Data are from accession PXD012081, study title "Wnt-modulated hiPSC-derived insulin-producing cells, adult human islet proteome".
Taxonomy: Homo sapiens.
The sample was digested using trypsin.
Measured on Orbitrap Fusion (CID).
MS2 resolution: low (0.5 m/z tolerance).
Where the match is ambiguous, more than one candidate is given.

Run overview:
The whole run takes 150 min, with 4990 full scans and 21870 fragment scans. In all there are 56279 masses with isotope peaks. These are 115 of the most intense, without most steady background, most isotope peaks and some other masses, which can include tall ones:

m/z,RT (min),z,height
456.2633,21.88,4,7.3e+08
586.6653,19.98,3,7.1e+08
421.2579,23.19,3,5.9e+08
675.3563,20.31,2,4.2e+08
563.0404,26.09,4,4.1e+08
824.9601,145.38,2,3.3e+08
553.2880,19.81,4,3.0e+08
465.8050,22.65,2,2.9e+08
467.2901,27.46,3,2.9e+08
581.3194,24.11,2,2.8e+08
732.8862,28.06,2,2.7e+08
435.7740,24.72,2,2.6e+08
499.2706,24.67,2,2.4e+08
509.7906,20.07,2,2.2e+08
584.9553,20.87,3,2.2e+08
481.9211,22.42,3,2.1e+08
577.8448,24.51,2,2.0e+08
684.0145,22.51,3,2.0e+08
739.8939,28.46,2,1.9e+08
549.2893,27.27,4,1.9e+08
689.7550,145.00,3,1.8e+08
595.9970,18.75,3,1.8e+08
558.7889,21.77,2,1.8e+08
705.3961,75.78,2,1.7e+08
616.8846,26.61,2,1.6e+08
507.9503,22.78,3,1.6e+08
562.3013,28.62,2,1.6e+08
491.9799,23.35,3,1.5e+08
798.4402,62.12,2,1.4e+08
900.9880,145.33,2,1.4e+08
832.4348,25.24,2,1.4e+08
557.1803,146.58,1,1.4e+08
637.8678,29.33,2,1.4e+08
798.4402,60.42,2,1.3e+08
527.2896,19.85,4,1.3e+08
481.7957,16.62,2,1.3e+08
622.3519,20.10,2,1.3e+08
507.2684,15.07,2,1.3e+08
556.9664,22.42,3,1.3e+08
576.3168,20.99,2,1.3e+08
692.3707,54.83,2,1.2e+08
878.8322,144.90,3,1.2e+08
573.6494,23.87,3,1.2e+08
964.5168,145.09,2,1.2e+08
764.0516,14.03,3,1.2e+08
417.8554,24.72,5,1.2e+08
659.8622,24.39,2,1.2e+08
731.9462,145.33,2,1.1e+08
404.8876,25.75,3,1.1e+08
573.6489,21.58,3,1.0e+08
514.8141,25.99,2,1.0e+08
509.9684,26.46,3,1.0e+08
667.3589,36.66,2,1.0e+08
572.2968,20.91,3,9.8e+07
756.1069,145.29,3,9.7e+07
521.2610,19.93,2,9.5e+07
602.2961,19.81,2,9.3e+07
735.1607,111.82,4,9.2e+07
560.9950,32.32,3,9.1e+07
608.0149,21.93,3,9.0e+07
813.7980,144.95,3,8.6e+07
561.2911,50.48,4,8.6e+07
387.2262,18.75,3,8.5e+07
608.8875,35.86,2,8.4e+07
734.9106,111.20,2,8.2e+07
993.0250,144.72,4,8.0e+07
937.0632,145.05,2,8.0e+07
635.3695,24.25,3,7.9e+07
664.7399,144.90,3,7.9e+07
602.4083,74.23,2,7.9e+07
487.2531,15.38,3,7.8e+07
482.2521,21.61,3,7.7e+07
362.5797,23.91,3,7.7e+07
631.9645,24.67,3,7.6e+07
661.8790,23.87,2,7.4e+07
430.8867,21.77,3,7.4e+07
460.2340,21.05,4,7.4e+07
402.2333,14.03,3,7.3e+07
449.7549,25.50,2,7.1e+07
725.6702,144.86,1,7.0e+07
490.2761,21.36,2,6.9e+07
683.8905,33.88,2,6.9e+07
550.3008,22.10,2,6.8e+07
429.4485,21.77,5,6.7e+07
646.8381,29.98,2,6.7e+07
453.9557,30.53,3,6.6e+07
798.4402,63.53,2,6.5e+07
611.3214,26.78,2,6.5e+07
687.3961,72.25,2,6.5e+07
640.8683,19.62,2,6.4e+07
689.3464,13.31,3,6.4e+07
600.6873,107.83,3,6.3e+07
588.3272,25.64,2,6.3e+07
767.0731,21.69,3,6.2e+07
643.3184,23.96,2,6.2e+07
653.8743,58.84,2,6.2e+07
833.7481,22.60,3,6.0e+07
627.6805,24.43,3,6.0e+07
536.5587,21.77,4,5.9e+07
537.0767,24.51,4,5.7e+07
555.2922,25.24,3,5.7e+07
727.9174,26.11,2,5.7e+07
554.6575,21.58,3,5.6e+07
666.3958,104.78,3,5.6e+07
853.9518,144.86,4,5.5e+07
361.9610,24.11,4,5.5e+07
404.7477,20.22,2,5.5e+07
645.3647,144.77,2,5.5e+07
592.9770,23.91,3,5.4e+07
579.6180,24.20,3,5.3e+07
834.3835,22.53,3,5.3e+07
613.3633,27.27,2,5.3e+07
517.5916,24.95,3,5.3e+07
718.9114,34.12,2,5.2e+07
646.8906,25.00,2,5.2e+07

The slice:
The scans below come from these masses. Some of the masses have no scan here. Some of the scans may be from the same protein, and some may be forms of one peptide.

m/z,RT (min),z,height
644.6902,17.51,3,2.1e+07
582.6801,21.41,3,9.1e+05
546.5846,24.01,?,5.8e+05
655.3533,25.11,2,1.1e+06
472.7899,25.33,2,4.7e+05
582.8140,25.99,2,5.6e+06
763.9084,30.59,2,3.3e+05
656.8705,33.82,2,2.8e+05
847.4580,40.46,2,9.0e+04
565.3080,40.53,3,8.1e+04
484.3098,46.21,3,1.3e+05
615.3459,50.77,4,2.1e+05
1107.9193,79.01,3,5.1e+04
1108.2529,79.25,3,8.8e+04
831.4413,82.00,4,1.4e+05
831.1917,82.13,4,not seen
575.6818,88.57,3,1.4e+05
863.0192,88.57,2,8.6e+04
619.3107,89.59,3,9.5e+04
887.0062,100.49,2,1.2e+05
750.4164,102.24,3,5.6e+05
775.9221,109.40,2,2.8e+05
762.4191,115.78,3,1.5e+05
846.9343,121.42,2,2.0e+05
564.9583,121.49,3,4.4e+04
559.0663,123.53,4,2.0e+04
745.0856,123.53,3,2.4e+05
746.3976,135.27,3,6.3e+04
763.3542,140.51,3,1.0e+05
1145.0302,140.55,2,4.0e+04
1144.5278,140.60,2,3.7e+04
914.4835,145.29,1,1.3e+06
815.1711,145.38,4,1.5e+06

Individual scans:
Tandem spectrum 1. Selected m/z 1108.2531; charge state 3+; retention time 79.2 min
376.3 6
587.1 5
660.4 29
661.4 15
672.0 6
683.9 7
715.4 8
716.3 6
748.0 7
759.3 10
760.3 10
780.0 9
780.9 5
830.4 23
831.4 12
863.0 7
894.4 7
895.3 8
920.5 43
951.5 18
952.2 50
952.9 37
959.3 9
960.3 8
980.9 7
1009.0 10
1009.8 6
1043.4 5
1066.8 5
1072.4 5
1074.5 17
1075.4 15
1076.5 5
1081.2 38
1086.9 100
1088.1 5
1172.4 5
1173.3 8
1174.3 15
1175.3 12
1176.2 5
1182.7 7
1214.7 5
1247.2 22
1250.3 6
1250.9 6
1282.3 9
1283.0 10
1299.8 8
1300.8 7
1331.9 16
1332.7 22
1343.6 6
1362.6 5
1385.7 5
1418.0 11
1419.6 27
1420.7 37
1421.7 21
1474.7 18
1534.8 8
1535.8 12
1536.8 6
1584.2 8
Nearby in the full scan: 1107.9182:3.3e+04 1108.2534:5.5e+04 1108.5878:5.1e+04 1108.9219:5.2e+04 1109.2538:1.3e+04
Candidate: [+229.1629]-QK[+229.1629]PM[+15.9949]NVGLSETQN[+0.9840]GGMSQEAVGNIK[+229.1629] with an M+1 precursor
Certainty: fairly confident
Peak labels: {"y1": 376.3, "y4": 660.4, "y4 13C": 661.4, "b8^2": 672.0, "b2": 715.4, "y5": 759.3, "b10^2": 780.0, "y6": 830.4, "y6 13C": 831.4, "b12^2": 894.4, "b13^2": 952.2, "b15^2": 1009.0, "b16^2": 1074.5, "b20^2": 1282.3, "b21^2": 1331.9, "y11": 1362.6, "y12": 1419.6}

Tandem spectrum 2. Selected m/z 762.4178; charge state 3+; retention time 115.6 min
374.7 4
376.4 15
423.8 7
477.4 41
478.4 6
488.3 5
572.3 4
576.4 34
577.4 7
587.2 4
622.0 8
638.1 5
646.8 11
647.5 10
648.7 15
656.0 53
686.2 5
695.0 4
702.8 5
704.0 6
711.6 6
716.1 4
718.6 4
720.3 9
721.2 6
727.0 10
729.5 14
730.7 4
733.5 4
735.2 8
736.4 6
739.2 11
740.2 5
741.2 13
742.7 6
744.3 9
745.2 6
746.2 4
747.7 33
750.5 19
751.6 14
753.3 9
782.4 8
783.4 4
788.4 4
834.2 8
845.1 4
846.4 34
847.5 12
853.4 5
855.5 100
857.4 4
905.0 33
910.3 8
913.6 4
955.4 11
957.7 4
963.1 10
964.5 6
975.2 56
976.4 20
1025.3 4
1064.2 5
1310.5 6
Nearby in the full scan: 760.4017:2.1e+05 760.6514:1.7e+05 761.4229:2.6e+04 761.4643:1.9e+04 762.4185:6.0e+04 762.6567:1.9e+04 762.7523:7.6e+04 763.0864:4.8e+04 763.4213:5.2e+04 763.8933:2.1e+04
Candidate: [+229.1629]-YAALVVEPTSDGNYVTK[+229.1629]
Certainty: confident
Peak labels: {"y1": 376.4, "y2": 477.4, "y2 13C": 478.4, "y3": 576.4, "y3 13C": 577.4, "y10-18^2": 646.8, "b4": 648.7, "y10^2": 656.0, "y11^2": 720.3, "b5-18": 729.5, "y4": 739.2, "y4 13C": 740.2, "b5": 747.7, "b6 or b14-18^2": 846.4, "y5": 853.4, "b14^2": 855.5, "b15^2": 905.0, "b16^2": 955.4, "b7-18": 957.7}

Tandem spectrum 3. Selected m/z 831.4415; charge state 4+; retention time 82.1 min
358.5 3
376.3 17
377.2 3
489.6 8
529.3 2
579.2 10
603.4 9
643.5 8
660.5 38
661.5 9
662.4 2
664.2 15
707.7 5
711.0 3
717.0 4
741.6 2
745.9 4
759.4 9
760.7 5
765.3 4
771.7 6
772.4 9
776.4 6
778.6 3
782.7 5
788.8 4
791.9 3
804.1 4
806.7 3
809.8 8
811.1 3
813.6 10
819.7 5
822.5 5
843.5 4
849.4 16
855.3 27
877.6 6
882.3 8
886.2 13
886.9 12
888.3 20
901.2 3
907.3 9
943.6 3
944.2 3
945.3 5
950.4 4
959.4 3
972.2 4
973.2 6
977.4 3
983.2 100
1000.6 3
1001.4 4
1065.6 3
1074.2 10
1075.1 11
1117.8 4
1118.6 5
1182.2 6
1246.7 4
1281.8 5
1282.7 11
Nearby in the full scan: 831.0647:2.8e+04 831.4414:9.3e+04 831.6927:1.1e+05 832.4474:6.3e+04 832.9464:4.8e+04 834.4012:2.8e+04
Candidate: [+229.1629]-QK[+229.1629]PMNVGLSETQN[+0.9840]GGM[+15.9949]SQEAVGNIK[+229.1629] with an M+1 precursor
Certainty: tentative
Could also be: [+229.1629]-QK[+229.1629]PMN[+0.9840]VGLSETQNGGM[+15.9949]SQEAVGNIK[+229.1629] with an M+1 precursor, doubtful; [+229.1629]-QK[+229.1629]PMNVGLSETQ[+0.9840]NGGM[+15.9949]SQEAVGNIK[+229.1629] with an M+1 precursor, doubtful; [+229.1629]-QK[+229.1629]PMNVGLSETQNGGM[+15.9949]SQ[+0.9840]EAVGNIK[+229.1629] with an M+1 precursor, doubtful
Peak labels under the best match: {"y1": 376.3, "y1 13C": 377.2, "b5^2": 529.3, "b6^2": 579.2, "y3": 603.4, "y4-17": 643.5, "y4": 660.5, "y4 13C": 661.5, "b8^2": 664.2, "y5-18": 741.6, "y5": 759.4, "b10^2": 772.4, "y6-17 or b11-18^2": 813.6, "b11^2": 822.5, "b12^2": 886.9, "b4": 943.6, "b13^2": 944.2, "b18^2": 1182.2}

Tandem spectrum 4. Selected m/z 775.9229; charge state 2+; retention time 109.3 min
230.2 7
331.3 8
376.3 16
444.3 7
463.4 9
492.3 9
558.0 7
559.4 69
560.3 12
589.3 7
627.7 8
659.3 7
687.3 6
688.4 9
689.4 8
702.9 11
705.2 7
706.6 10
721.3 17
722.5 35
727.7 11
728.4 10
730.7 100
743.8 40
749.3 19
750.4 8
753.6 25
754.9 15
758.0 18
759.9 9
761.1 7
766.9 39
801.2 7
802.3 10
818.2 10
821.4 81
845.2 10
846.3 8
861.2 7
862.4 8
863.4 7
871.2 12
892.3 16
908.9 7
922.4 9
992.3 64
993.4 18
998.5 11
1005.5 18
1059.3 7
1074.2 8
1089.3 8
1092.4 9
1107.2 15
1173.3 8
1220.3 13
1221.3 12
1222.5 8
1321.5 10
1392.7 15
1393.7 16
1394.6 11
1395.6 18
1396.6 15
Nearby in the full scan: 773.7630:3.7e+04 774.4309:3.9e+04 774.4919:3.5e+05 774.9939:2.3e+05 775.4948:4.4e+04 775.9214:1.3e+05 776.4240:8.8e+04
Candidate: [+229.1629]-TLDFDALSVGQR
Certainty: confident
Peak labels: {"b1": 331.3, "b2": 444.3, "b3": 559.4, "b3 13C": 560.3, "y6": 659.3, "b4-18": 688.4, "y7": 730.7, "precursor-18^2": 766.9, "b5": 821.4, "y8": 845.2, "b6": 892.3, "y9": 992.3, "y9 13C": 993.4, "b7": 1005.5, "y10-18": 1089.3, "b8": 1092.4, "y10": 1107.2, "y11": 1220.3, "y11 13C": 1221.3}

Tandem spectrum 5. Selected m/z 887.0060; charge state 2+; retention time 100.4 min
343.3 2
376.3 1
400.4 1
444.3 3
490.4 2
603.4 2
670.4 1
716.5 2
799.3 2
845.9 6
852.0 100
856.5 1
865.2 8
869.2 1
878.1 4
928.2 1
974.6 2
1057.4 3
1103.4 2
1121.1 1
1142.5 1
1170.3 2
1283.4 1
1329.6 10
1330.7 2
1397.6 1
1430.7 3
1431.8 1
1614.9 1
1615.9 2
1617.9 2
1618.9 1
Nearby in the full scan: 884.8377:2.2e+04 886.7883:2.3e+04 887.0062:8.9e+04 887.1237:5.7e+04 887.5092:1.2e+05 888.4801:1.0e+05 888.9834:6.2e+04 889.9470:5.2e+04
Candidate: [+229.1629]-LTPEEEEILNK[+229.1629]
Certainty: confident
Peak labels: {"b1": 343.3, "y1": 376.3, "b2": 444.3, "y2": 490.4, "y3": 603.4, "b4": 670.4, "y4": 716.5, "precursor-18^2": 878.1, "y6": 974.6, "b7": 1057.4, "y9": 1329.6, "y9 13C": 1330.7, "y10": 1430.7, "y10 13C": 1431.8}

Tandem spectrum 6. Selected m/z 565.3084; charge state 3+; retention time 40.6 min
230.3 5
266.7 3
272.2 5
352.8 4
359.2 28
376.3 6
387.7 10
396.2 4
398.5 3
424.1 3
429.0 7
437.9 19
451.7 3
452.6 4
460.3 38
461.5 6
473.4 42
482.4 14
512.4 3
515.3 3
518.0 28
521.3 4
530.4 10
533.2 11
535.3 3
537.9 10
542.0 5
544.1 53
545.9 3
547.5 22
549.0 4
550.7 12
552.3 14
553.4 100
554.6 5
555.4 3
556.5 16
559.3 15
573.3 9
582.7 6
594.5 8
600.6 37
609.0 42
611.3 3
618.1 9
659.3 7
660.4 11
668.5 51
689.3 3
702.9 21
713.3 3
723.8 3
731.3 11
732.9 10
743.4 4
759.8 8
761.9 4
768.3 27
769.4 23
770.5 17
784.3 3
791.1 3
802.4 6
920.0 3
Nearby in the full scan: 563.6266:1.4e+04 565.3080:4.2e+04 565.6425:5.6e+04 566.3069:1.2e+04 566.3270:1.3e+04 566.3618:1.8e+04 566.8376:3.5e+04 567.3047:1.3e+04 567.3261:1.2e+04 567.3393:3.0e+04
Candidate: [+229.1629]-AFQQSTAASLTSPR
Certainty: confident
Peak labels: {"y2": 272.2, "y3": 359.2, "y4": 460.3, "y4 13C": 461.5, "b7-18^2": 473.4, "b7^2": 482.4, "b8^2": 518.0, "b9-18^2": 552.3, "y5": 573.3, "b10-18^2": 609.0, "b10^2": 618.1, "y6": 660.4, "b11^2": 668.5, "b12-18^2": 702.9, "y7": 731.3, "y8": 802.4}

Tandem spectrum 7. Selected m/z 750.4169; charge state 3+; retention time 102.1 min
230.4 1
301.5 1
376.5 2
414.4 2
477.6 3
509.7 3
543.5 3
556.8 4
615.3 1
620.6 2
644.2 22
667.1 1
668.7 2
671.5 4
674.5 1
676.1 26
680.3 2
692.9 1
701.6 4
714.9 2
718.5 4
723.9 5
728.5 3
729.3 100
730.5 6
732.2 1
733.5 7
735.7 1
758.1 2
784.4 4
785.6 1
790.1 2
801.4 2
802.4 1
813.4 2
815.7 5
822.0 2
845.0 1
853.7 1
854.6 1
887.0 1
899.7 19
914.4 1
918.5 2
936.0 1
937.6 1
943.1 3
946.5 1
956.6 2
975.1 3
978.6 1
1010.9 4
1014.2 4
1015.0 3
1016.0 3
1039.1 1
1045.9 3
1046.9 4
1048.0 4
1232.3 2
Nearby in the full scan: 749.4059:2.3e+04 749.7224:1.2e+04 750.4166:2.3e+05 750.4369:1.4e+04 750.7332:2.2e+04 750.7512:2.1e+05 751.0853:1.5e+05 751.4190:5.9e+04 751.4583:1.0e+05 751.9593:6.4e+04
Candidate: [+229.1629]-ALEQLN[+0.9840]GFELAGRPM[+15.9949]K[+229.1629]
Certainty: leaning
Could also be: [+229.1629]-ALEQLN[+0.9840]GFELAGRP[+15.9949]MK[+229.1629], doubtful
Peak labels under the best match: {"y7^2": 509.7, "y3": 620.6, "b4": 671.5, "y10^2": 676.1, "b12-18^2": 728.5, "y11^2": 733.5, "b5": 784.4, "b6": 899.7, "y14^2": 918.5, "y15^2": 975.1}

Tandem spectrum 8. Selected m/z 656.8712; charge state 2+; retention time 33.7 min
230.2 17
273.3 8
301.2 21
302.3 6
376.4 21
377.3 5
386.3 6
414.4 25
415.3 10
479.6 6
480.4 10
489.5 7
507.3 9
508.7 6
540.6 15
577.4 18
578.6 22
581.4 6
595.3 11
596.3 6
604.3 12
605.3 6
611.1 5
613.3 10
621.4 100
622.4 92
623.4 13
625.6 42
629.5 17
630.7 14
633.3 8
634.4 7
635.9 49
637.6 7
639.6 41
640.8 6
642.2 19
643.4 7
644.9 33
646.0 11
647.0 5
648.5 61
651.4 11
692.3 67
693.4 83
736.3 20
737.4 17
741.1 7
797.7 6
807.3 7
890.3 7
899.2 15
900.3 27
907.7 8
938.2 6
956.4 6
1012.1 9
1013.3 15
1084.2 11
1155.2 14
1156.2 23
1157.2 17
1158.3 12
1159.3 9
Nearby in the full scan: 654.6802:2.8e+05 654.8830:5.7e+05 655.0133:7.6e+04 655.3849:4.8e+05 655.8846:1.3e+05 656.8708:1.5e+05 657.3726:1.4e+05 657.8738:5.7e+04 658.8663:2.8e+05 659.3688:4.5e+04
Candidate: [+229.1629]-TFVDNMK[+229.1629]
Certainty: fairly confident
Peak labels: {"y1": 376.4, "y1 13C": 377.3, "y2": 507.3, "b3": 577.4, "y3-17": 604.3, "y3-17 13C": 605.3, "y3": 621.4, "b4": 692.3, "y4": 736.3}

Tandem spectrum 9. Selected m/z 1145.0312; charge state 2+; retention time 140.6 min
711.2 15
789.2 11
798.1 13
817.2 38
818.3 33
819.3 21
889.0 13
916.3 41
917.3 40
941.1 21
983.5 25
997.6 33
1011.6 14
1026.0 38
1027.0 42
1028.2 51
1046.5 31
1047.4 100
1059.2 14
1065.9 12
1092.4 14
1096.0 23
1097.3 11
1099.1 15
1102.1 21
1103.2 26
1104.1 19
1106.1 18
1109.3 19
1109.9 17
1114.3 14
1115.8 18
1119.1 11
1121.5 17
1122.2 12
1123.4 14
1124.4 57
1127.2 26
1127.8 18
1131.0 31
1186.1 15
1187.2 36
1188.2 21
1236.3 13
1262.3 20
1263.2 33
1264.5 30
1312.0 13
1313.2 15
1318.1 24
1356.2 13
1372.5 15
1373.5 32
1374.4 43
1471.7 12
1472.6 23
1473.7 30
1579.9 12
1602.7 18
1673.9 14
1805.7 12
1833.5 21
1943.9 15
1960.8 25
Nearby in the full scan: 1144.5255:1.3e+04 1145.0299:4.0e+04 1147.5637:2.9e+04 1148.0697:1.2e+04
Candidate: [+229.1629]-VQC[+57.0215]AEVWC[+57.0215]PMSPEFYR with an M+1 precursor
Certainty: tentative
Peak labels: {"y5": 711.2, "b5": 817.2, "b6 or y14^2": 916.3, "y10": 1372.5, "y11": 1471.7, "b10-18": 1472.6, "b10-17": 1473.7}

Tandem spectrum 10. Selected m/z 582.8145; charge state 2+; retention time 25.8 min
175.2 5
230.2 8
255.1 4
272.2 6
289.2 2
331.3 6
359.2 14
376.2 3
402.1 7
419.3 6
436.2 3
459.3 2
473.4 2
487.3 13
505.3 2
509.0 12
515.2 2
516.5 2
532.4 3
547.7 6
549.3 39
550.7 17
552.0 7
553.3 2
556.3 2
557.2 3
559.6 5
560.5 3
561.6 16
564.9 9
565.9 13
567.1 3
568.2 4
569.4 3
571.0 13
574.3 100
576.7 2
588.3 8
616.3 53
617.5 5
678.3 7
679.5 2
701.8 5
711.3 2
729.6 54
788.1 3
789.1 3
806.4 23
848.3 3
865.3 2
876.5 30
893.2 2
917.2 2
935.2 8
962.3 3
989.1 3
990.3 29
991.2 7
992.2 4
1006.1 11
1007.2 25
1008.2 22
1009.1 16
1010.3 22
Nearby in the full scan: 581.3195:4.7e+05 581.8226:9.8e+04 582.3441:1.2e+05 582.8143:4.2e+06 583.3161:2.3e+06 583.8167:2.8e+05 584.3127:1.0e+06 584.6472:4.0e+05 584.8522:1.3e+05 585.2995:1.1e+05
Candidate: [+229.1629]-EQELFNR
Certainty: confident
Peak labels: {"y1": 175.2, "y2-17": 272.2, "y2": 289.2, "a1": 331.3, "b1": 359.2, "y3-17": 419.3, "y3": 436.2, "a2": 459.3, "b2": 487.3, "y4": 549.3, "precursor-18^2": 574.3, "a3": 588.3, "b3": 616.3, "b3 13C": 617.5, "y5": 678.3, "y5 13C": 679.5, "y6": 806.4, "b5": 876.5}

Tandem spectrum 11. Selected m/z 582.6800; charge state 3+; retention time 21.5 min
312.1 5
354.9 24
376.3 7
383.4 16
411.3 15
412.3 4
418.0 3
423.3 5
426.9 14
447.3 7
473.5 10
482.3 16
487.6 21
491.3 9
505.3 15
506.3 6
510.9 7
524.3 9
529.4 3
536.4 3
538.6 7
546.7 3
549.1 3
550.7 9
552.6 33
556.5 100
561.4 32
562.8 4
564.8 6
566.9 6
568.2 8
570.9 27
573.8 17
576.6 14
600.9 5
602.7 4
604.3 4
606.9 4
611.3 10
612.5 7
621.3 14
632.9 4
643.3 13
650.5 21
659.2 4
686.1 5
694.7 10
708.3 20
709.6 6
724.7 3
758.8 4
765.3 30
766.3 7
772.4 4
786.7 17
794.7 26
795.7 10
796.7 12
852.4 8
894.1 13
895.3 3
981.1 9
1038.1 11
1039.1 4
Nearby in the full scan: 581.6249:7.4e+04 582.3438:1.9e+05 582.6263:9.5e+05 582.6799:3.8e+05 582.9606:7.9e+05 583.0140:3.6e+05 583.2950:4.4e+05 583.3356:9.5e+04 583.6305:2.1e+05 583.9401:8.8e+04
Candidate: [+229.1629]-EK[+229.1629]EEEPVAK[+229.1629]
Certainty: confident
Peak labels: {"y1": 376.3, "b3^2": 423.3, "y2": 447.3, "b4^2": 487.6, "y3-17": 529.4, "b5^2": 552.6, "b6^2": 600.9, "y4": 643.3, "b7^2": 650.5, "y8^2": 694.7, "y5": 772.4}

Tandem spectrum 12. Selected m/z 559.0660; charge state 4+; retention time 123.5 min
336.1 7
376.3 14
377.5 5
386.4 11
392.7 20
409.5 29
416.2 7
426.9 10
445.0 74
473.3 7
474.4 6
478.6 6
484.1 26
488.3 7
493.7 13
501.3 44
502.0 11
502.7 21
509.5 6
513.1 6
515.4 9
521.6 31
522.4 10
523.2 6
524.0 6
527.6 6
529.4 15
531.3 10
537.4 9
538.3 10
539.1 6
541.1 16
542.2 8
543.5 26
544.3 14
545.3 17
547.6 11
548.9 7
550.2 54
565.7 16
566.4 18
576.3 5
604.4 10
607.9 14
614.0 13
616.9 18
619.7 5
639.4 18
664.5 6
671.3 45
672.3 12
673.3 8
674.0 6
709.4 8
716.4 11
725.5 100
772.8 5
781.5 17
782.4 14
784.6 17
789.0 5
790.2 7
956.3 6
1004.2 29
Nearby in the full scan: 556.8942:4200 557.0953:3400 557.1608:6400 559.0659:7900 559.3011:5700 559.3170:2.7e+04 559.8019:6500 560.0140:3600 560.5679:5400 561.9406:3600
Candidate: [+229.1629]-ALEQLN[+0.9840]GFELAGRPMK[+229.1629]
Certainty: fairly confident
Peak labels: {"y1": 376.3, "a2": 386.4, "y5^2": 409.5, "y9^3": 426.9, "y6^2": 445.0, "y11^3": 484.1, "y7^2": 501.3, "a3": 515.4, "y12^3": 521.6, "b3 or b8-18^2": 543.5, "y8^2": 565.7, "y3": 604.4, "b9^2": 616.9, "y9^2": 639.4, "b10-18^2": 664.5, "b4": 671.3, "b4 13C": 672.3, "y11^2": 725.5, "b5": 784.6}

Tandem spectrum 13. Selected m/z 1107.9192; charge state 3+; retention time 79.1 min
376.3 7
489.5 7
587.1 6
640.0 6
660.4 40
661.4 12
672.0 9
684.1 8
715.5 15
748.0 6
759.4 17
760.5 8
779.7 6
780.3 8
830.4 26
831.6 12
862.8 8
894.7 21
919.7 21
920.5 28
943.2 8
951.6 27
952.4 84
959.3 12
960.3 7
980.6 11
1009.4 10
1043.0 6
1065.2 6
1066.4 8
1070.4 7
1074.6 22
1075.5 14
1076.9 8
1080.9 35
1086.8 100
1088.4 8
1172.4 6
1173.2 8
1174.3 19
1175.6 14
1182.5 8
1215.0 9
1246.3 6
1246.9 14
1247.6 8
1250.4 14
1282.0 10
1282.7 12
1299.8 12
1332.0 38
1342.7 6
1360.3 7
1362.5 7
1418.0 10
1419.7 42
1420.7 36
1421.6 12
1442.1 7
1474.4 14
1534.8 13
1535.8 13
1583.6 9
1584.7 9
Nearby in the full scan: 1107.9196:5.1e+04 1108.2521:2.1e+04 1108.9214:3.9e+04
Candidate: [+229.1629]-QK[+229.1629]PM[+15.9949]NVGLSETQN[+0.9840]GGMSQEAVGNIK[+229.1629]
Certainty: leaning
Could also be: [+229.1629]-QK[+229.1629]P[+15.9949]MNVGLSETQN[+0.9840]GGMSQEAVGNIK[+229.1629], doubtful
Peak labels under the best match: {"y1": 376.3, "y2": 489.5, "y4": 660.4, "y4 13C": 661.4, "b8^2": 672.0, "b2": 715.5, "y5": 759.4, "y5 13C": 760.5, "b10^2": 780.3, "y6": 830.4, "b12^2": 894.7, "b13^2": 952.4, "y7 or b4": 959.3, "b14^2": 980.6, "b15^2": 1009.4, "y19-18^2 or b16-17^2": 1066.4, "y8-17": 1070.4, "b16^2": 1074.6, "y9": 1174.3, "b20^2": 1282.0, "b21^2": 1332.0, "b8": 1342.7, "b22^2": 1360.3, "y11": 1362.5, "y12": 1419.7, "y12 13C": 1420.7, "y13": 1534.8, "y13 13C": 1535.8}

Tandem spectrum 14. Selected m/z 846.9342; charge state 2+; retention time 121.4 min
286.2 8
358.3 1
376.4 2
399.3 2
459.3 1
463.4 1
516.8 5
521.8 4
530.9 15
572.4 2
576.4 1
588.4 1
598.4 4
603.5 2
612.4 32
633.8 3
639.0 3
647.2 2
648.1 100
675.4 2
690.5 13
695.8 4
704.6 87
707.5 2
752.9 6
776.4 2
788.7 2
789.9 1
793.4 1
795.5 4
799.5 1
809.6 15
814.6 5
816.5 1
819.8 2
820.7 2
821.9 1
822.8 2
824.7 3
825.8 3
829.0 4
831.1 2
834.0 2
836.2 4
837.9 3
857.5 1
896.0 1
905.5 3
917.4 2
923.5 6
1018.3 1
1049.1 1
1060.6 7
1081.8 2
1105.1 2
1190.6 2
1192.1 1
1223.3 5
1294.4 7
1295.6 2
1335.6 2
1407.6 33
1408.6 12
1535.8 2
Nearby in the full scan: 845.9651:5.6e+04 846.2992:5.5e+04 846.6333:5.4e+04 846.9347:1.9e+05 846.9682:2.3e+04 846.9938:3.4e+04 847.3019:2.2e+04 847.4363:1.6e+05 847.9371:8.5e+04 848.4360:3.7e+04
Candidate: [+229.1629]-QWYESHYALPLG
Certainty: confident
Peak labels: {"y3": 286.2, "y4": 399.3, "b6^2": 530.9, "b7^2": 612.4, "b8^2": 648.1, "b3-17": 690.5, "b9^2": 704.6, "b10^2": 752.9, "b11^2": 809.6, "b4": 836.2, "precursor-18^2": 837.9, "b5-18": 905.5, "b5": 923.5, "b6": 1060.6, "b7": 1223.3, "b8": 1294.4, "b8 13C": 1295.6, "y11": 1335.6, "b9": 1407.6, "b9 13C": 1408.6}

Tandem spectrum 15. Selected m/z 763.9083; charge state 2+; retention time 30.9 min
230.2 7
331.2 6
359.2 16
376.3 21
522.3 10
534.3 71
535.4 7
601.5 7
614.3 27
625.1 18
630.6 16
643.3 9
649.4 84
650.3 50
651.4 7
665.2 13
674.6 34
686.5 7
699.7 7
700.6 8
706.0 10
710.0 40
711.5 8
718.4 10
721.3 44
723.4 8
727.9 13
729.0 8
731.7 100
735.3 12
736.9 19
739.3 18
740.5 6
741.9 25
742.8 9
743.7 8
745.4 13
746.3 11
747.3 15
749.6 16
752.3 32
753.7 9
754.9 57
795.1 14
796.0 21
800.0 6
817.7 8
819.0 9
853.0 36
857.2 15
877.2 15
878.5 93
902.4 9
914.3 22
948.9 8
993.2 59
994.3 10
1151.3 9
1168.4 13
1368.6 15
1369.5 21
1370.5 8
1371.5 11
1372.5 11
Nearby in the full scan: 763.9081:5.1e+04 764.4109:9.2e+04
Candidate: [+229.1629]-ETTLGDM[+15.9949]TGK[+229.1629]
Certainty: tentative
Could also be: [+229.1629]-ETTLGM[+15.9949]DTGK[+229.1629], doubtful
Peak labels under the best match: {"a1": 331.2, "b1": 359.2, "y1": 376.3, "y3": 534.3, "y3 13C": 535.4, "b4": 674.6, "precursor-18^2": 754.9}

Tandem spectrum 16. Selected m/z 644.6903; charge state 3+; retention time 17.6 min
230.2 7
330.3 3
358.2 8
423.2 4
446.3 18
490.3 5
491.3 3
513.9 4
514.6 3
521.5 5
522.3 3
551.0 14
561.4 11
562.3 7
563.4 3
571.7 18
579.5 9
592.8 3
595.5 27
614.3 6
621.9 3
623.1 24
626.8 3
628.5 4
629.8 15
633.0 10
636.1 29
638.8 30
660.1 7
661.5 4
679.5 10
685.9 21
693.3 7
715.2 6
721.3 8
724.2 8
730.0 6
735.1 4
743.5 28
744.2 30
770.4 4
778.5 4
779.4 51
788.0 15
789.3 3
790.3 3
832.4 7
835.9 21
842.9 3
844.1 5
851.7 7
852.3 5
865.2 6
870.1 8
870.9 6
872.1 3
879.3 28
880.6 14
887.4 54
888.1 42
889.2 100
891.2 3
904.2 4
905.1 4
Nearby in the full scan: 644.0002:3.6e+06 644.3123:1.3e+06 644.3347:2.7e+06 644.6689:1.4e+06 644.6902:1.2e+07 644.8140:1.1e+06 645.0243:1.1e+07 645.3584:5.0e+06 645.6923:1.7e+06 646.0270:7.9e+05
Candidate: [+229.1629]-QQQEK[+229.1629]GEAEALSR
Certainty: confident
Peak labels: {"a1": 330.3, "b1": 358.2, "y4": 446.3, "b5^2": 551.0, "b6^2": 579.5, "y9^2": 595.5, "b3": 614.3, "precursor-18^3": 638.8, "b8^2": 679.5, "y11^2": 724.2, "b4": 743.5, "b9^2": 744.2, "b10^2": 779.4, "y12^2": 788.0, "y8": 832.4, "b11^2": 835.9, "b12^2": 879.3}

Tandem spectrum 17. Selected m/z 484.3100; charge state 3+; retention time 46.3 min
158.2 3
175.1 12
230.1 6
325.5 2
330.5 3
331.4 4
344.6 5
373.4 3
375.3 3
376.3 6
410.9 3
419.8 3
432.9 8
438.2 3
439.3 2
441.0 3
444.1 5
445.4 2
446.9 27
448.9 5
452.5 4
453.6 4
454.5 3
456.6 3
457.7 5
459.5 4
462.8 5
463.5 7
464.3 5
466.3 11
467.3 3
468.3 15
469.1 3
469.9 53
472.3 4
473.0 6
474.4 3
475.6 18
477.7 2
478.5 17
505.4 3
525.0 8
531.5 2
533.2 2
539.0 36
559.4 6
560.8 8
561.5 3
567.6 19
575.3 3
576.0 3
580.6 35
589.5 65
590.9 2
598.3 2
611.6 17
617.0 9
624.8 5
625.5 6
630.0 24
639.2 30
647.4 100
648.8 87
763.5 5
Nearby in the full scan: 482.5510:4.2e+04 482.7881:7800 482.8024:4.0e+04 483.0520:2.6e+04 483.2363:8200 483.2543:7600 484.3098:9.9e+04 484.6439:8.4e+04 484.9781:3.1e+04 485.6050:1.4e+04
Candidate: [+229.1629]-TK[+229.1629]GFAITVR
Certainty: confident
Peak labels: {"y1": 175.1, "y3": 375.3, "b4^2": 446.9, "precursor-18^3": 478.5, "b6^2": 539.0, "y5": 559.4, "y8^2": 560.8, "b7-18^2": 580.6, "b7^2": 589.5, "b8-18^2": 630.0, "b8^2": 639.2, "y7": 763.5}

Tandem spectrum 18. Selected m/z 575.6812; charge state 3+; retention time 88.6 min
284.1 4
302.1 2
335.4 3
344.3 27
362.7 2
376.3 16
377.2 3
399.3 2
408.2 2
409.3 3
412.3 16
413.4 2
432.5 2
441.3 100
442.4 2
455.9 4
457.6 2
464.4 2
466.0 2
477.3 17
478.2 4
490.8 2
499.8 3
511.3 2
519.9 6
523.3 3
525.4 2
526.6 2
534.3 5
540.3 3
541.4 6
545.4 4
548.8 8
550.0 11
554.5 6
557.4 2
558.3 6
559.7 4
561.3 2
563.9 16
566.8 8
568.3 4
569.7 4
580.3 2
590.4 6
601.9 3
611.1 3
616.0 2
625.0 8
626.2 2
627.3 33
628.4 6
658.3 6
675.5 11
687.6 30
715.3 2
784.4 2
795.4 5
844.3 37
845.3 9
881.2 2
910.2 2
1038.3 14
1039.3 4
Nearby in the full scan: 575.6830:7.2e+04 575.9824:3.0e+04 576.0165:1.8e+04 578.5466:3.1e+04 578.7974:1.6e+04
Candidate: [+229.1629]-GINIPADQPITK[+229.1629]
Certainty: confident
Peak labels: {"y4^2": 344.3, "y1": 376.3, "y1 13C": 377.2, "y2": 477.3, "y2 13C": 478.2, "y8^2": 550.0, "y3": 590.4, "b4": 627.3, "b4 13C": 628.4, "b11^2": 675.5, "y4": 687.6, "b6": 795.4, "b8": 1038.3, "b8 13C": 1039.3}

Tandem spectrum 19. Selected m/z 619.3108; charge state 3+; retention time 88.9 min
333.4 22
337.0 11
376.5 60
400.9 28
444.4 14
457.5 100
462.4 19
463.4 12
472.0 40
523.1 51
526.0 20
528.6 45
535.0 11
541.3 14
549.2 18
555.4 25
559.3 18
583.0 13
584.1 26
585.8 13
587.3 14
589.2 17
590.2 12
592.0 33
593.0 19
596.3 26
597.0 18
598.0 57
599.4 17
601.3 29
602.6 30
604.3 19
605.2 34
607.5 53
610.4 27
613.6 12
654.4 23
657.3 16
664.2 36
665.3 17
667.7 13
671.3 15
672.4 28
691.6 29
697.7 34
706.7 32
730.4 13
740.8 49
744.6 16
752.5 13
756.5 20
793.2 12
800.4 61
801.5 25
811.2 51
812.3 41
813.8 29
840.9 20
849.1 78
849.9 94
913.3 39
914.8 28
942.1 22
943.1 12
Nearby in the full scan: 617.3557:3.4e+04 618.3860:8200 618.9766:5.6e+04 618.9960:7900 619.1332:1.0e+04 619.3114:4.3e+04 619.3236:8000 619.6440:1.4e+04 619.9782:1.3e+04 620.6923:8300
Candidate: [+229.1629]-IESIQLMM[+15.9949]DSETGR with an M+1 precursor
Certainty: confident
Peak labels: {"b7^2": 523.1, "y9^2": 528.6, "y5": 549.2, "b3": 559.3, "y10^2": 592.0, "b8^2": 596.3, "y6": 664.2, "y6 13C": 665.3, "b4": 672.4, "b10^2": 697.7, "b5": 800.4, "b5 13C": 801.5, "y7": 811.2, "b13^2": 840.9}

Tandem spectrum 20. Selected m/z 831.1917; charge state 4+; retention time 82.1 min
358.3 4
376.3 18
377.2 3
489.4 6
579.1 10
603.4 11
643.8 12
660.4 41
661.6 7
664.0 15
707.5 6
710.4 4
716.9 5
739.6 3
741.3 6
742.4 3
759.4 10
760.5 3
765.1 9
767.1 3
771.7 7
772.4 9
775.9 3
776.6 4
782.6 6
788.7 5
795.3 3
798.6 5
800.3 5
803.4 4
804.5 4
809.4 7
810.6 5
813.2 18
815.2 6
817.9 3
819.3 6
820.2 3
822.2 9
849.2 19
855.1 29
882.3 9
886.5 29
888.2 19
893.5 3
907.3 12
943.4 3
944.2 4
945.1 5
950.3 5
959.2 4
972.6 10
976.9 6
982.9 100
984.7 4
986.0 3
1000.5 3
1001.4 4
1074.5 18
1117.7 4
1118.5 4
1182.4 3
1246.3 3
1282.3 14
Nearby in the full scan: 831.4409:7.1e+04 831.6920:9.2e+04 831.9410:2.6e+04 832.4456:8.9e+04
Candidate: [+229.1629]-QK[+229.1629]PMNVGLSETQN[+0.9840]GGM[+15.9949]SQEAVGNIK[+229.1629]
Certainty: fairly confident
Peak labels: {"y1": 376.3, "y1 13C": 377.2, "y2": 489.4, "b6^2": 579.1, "y3": 603.4, "y4": 660.4, "b8^2": 664.0, "b9^2": 707.5, "y5": 759.4, "y5 13C": 760.5, "b10^2": 772.4, "y13^2": 775.9, "b12^2": 886.5, "b13^2": 944.2, "b14^2": 972.6, "y24-18^3 or b24^3": 982.9, "b16^2 or y19-18^2": 1074.5, "b20^2": 1282.3}

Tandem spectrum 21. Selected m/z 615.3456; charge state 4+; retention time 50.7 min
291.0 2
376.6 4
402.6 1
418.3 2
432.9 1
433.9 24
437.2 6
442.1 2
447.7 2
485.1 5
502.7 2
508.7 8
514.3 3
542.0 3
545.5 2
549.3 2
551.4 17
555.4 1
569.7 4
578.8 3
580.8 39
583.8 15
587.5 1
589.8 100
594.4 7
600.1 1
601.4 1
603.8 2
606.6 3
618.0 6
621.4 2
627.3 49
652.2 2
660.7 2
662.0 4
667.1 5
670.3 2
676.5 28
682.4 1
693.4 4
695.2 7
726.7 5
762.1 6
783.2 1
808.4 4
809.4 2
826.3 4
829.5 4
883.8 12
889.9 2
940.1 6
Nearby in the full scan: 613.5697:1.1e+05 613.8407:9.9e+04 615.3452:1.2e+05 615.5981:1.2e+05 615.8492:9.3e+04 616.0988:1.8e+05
Candidate: [+229.1629]-K[+229.1629]AVDQHNAEAQDIFGK[+229.1629]
Certainty: confident
Peak labels: {"y1": 376.6, "b10^3": 508.7, "b11^3": 551.4, "y3": 580.8, "b12^3": 589.8, "b13^3": 627.3, "y4-17 or b14^3": 676.5, "y4": 693.4, "b9^2": 726.7, "b10^2": 762.1, "b11^2": 826.3, "b12^2": 883.8, "b13^2": 940.1}

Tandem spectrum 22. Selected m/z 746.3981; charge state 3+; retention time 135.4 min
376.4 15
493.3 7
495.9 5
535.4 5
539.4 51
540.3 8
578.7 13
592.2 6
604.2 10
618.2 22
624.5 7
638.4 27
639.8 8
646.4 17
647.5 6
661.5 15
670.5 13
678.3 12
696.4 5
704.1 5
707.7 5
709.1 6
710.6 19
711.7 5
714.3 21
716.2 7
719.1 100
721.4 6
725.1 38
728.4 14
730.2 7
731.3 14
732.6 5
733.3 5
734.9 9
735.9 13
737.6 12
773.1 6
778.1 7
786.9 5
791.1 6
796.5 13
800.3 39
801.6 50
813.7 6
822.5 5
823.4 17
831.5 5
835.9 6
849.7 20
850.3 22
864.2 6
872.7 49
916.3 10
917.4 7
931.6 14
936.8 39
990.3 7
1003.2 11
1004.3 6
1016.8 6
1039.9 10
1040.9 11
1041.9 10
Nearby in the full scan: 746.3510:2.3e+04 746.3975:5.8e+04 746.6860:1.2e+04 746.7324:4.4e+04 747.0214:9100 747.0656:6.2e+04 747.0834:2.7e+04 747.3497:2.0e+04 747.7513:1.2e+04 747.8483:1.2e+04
Candidate: [+229.1629]-RFIPC[+57.0215]SPFSDYVYK[+229.1629]
Certainty: confident
Peak labels: {"y1": 376.4, "b6^2": 495.9, "y2": 539.4, "y2 13C": 540.3, "b8^2": 618.2, "y8^2": 624.5, "y3": 638.4, "b3": 646.4, "b3 13C": 647.5, "b9^2": 661.5, "b10^2": 719.1, "y11^2": 796.5, "b11^2": 800.3, "y4": 801.6, "b12^2": 850.3, "b13^2": 931.6}

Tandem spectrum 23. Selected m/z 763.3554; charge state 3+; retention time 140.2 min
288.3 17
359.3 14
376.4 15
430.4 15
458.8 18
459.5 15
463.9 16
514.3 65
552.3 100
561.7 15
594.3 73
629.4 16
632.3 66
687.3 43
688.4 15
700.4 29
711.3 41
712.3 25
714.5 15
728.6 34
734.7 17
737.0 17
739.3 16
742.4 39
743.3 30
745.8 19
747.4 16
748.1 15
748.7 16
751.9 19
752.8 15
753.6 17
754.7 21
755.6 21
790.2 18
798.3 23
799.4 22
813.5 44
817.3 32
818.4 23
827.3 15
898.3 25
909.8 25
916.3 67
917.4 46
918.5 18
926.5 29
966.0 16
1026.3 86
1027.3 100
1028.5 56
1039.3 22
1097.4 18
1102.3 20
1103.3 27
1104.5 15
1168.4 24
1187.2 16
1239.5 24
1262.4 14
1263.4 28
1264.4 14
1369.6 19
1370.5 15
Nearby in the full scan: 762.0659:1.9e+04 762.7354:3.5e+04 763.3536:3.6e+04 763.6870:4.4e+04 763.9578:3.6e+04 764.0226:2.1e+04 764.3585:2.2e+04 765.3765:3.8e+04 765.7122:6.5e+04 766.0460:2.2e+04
Candidate: [+229.1629]-VQC[+57.0215]AEVWC[+57.0215]PMSPEFYR
Certainty: fairly confident
Peak labels: {"y10^2": 687.3, "y5": 711.3, "y5 13C": 712.3, "b10^2": 745.8, "y6": 798.3, "b5": 817.3, "b6-18": 898.3, "b6 or y14^2": 916.3, "y8": 1026.3, "b7": 1102.3, "b8": 1262.4}

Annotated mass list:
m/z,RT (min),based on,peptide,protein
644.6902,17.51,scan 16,[+229.1629]-QQQEK[+229.1629]GEAEALSR,PYM1
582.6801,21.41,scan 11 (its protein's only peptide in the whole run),[+229.1629]-EK[+229.1629]EEEPVAK[+229.1629],HMCES (rests on one peptide)
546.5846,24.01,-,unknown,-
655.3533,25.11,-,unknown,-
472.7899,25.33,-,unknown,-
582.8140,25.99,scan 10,[+229.1629]-EQELFNR,RTF1
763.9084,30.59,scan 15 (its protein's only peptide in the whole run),[+229.1629]-ETTLGDM[+15.9949]TGK[+229.1629] (uncertain),"GPLD1, if the peptide is right (rests on one peptide)"
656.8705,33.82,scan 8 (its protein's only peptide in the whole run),[+229.1629]-TFVDNMK[+229.1629],ST8SIA1 (rests on one peptide)
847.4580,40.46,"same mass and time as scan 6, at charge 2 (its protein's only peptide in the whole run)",[+229.1629]-AFQQSTAASLTSPR,TCTN3 (rests on one peptide)
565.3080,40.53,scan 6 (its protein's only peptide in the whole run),[+229.1629]-AFQQSTAASLTSPR,TCTN3 (rests on one peptide)
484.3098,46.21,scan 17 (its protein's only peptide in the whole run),[+229.1629]-TK[+229.1629]GFAITVR,AGPAT4 (rests on one peptide)
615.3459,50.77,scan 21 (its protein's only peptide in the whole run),[+229.1629]-K[+229.1629]AVDQHNAEAQDIFGK[+229.1629],KIF11 (rests on one peptide)
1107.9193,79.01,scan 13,[+229.1629]-QK[+229.1629]PM[+15.9949]NVGLSETQN[+0.9840]GGMSQEAVGNIK[+229.1629] (site uncertain),DDX18
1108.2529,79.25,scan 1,[+229.1629]-QK[+229.1629]PM[+15.9949]NVGLSETQN[+0.9840]GGMSQEAVGNIK[+229.1629] with an M+1 precursor,DDX18
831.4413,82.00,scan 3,[+229.1629]-QK[+229.1629]PMNVGLSETQN[+0.9840]GGM[+15.9949]SQEAVGNIK[+229.1629] with an M+1 precursor (uncertain),DDX18
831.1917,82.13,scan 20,[+229.1629]-QK[+229.1629]PMNVGLSETQN[+0.9840]GGM[+15.9949]SQEAVGNIK[+229.1629],DDX18
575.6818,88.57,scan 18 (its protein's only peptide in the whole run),[+229.1629]-GINIPADQPITK[+229.1629],ATM (rests on one peptide)
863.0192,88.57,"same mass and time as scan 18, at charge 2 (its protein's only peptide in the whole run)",[+229.1629]-GINIPADQPITK[+229.1629],ATM (rests on one peptide)
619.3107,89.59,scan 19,[+229.1629]-IESIQLMM[+15.9949]DSETGR with an M+1 precursor,RBM39
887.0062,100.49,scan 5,[+229.1629]-LTPEEEEILNK[+229.1629],RPS8
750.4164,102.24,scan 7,[+229.1629]-ALEQLN[+0.9840]GFELAGRPM[+15.9949]K[+229.1629] (site uncertain),RBM39
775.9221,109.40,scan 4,[+229.1629]-TLDFDALSVGQR,DPYSL3
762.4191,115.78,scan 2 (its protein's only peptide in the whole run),[+229.1629]-YAALVVEPTSDGNYVTK[+229.1629],POLA1 (rests on one peptide)
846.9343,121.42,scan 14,[+229.1629]-QWYESHYALPLG,RPS8
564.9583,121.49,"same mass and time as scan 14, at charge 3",[+229.1629]-QWYESHYALPLG,RPS8
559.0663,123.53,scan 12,[+229.1629]-ALEQLN[+0.9840]GFELAGRPMK[+229.1629],RBM39
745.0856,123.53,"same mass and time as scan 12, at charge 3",[+229.1629]-ALEQLN[+0.9840]GFELAGRPMK[+229.1629],RBM39
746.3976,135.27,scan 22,[+229.1629]-RFIPC[+57.0215]SPFSDYVYK[+229.1629],DPYSL3 (or a close relative)
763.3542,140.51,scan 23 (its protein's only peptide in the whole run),[+229.1629]-VQC[+57.0215]AEVWC[+57.0215]PMSPEFYR,ERCC3 (rests on one peptide)
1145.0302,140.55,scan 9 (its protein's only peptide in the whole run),[+229.1629]-VQC[+57.0215]AEVWC[+57.0215]PMSPEFYR with an M+1 precursor (uncertain),"ERCC3, if the peptide is right (rests on one peptide)"
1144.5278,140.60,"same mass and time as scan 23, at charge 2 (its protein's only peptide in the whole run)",[+229.1629]-VQC[+57.0215]AEVWC[+57.0215]PMSPEFYR,ERCC3 (rests on one peptide)
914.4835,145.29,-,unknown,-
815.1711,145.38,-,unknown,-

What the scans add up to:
- Scans 4 and 22: 2 peptides of Isoform LCRMP-4 of Dihydropyrimidinase-related protein 3 (DPYSL3, Q14195-2). These scans cover residues 49-60 and 581-594 of its 684 residues. 1 of the peptides could also come from a close relative.
- Scans 5 and 14: 2 peptides of Small ribosomal subunit protein eS8 (RPS8, P62241). These scans cover residues 111-122 and 129-139 of its 208 residues.
- Scans 7, 12 and 19: 2 peptides of RNA-binding protein 39 (RBM39, Q14498). These scans cover residues 276-289 and 307-322 of its 530 residues.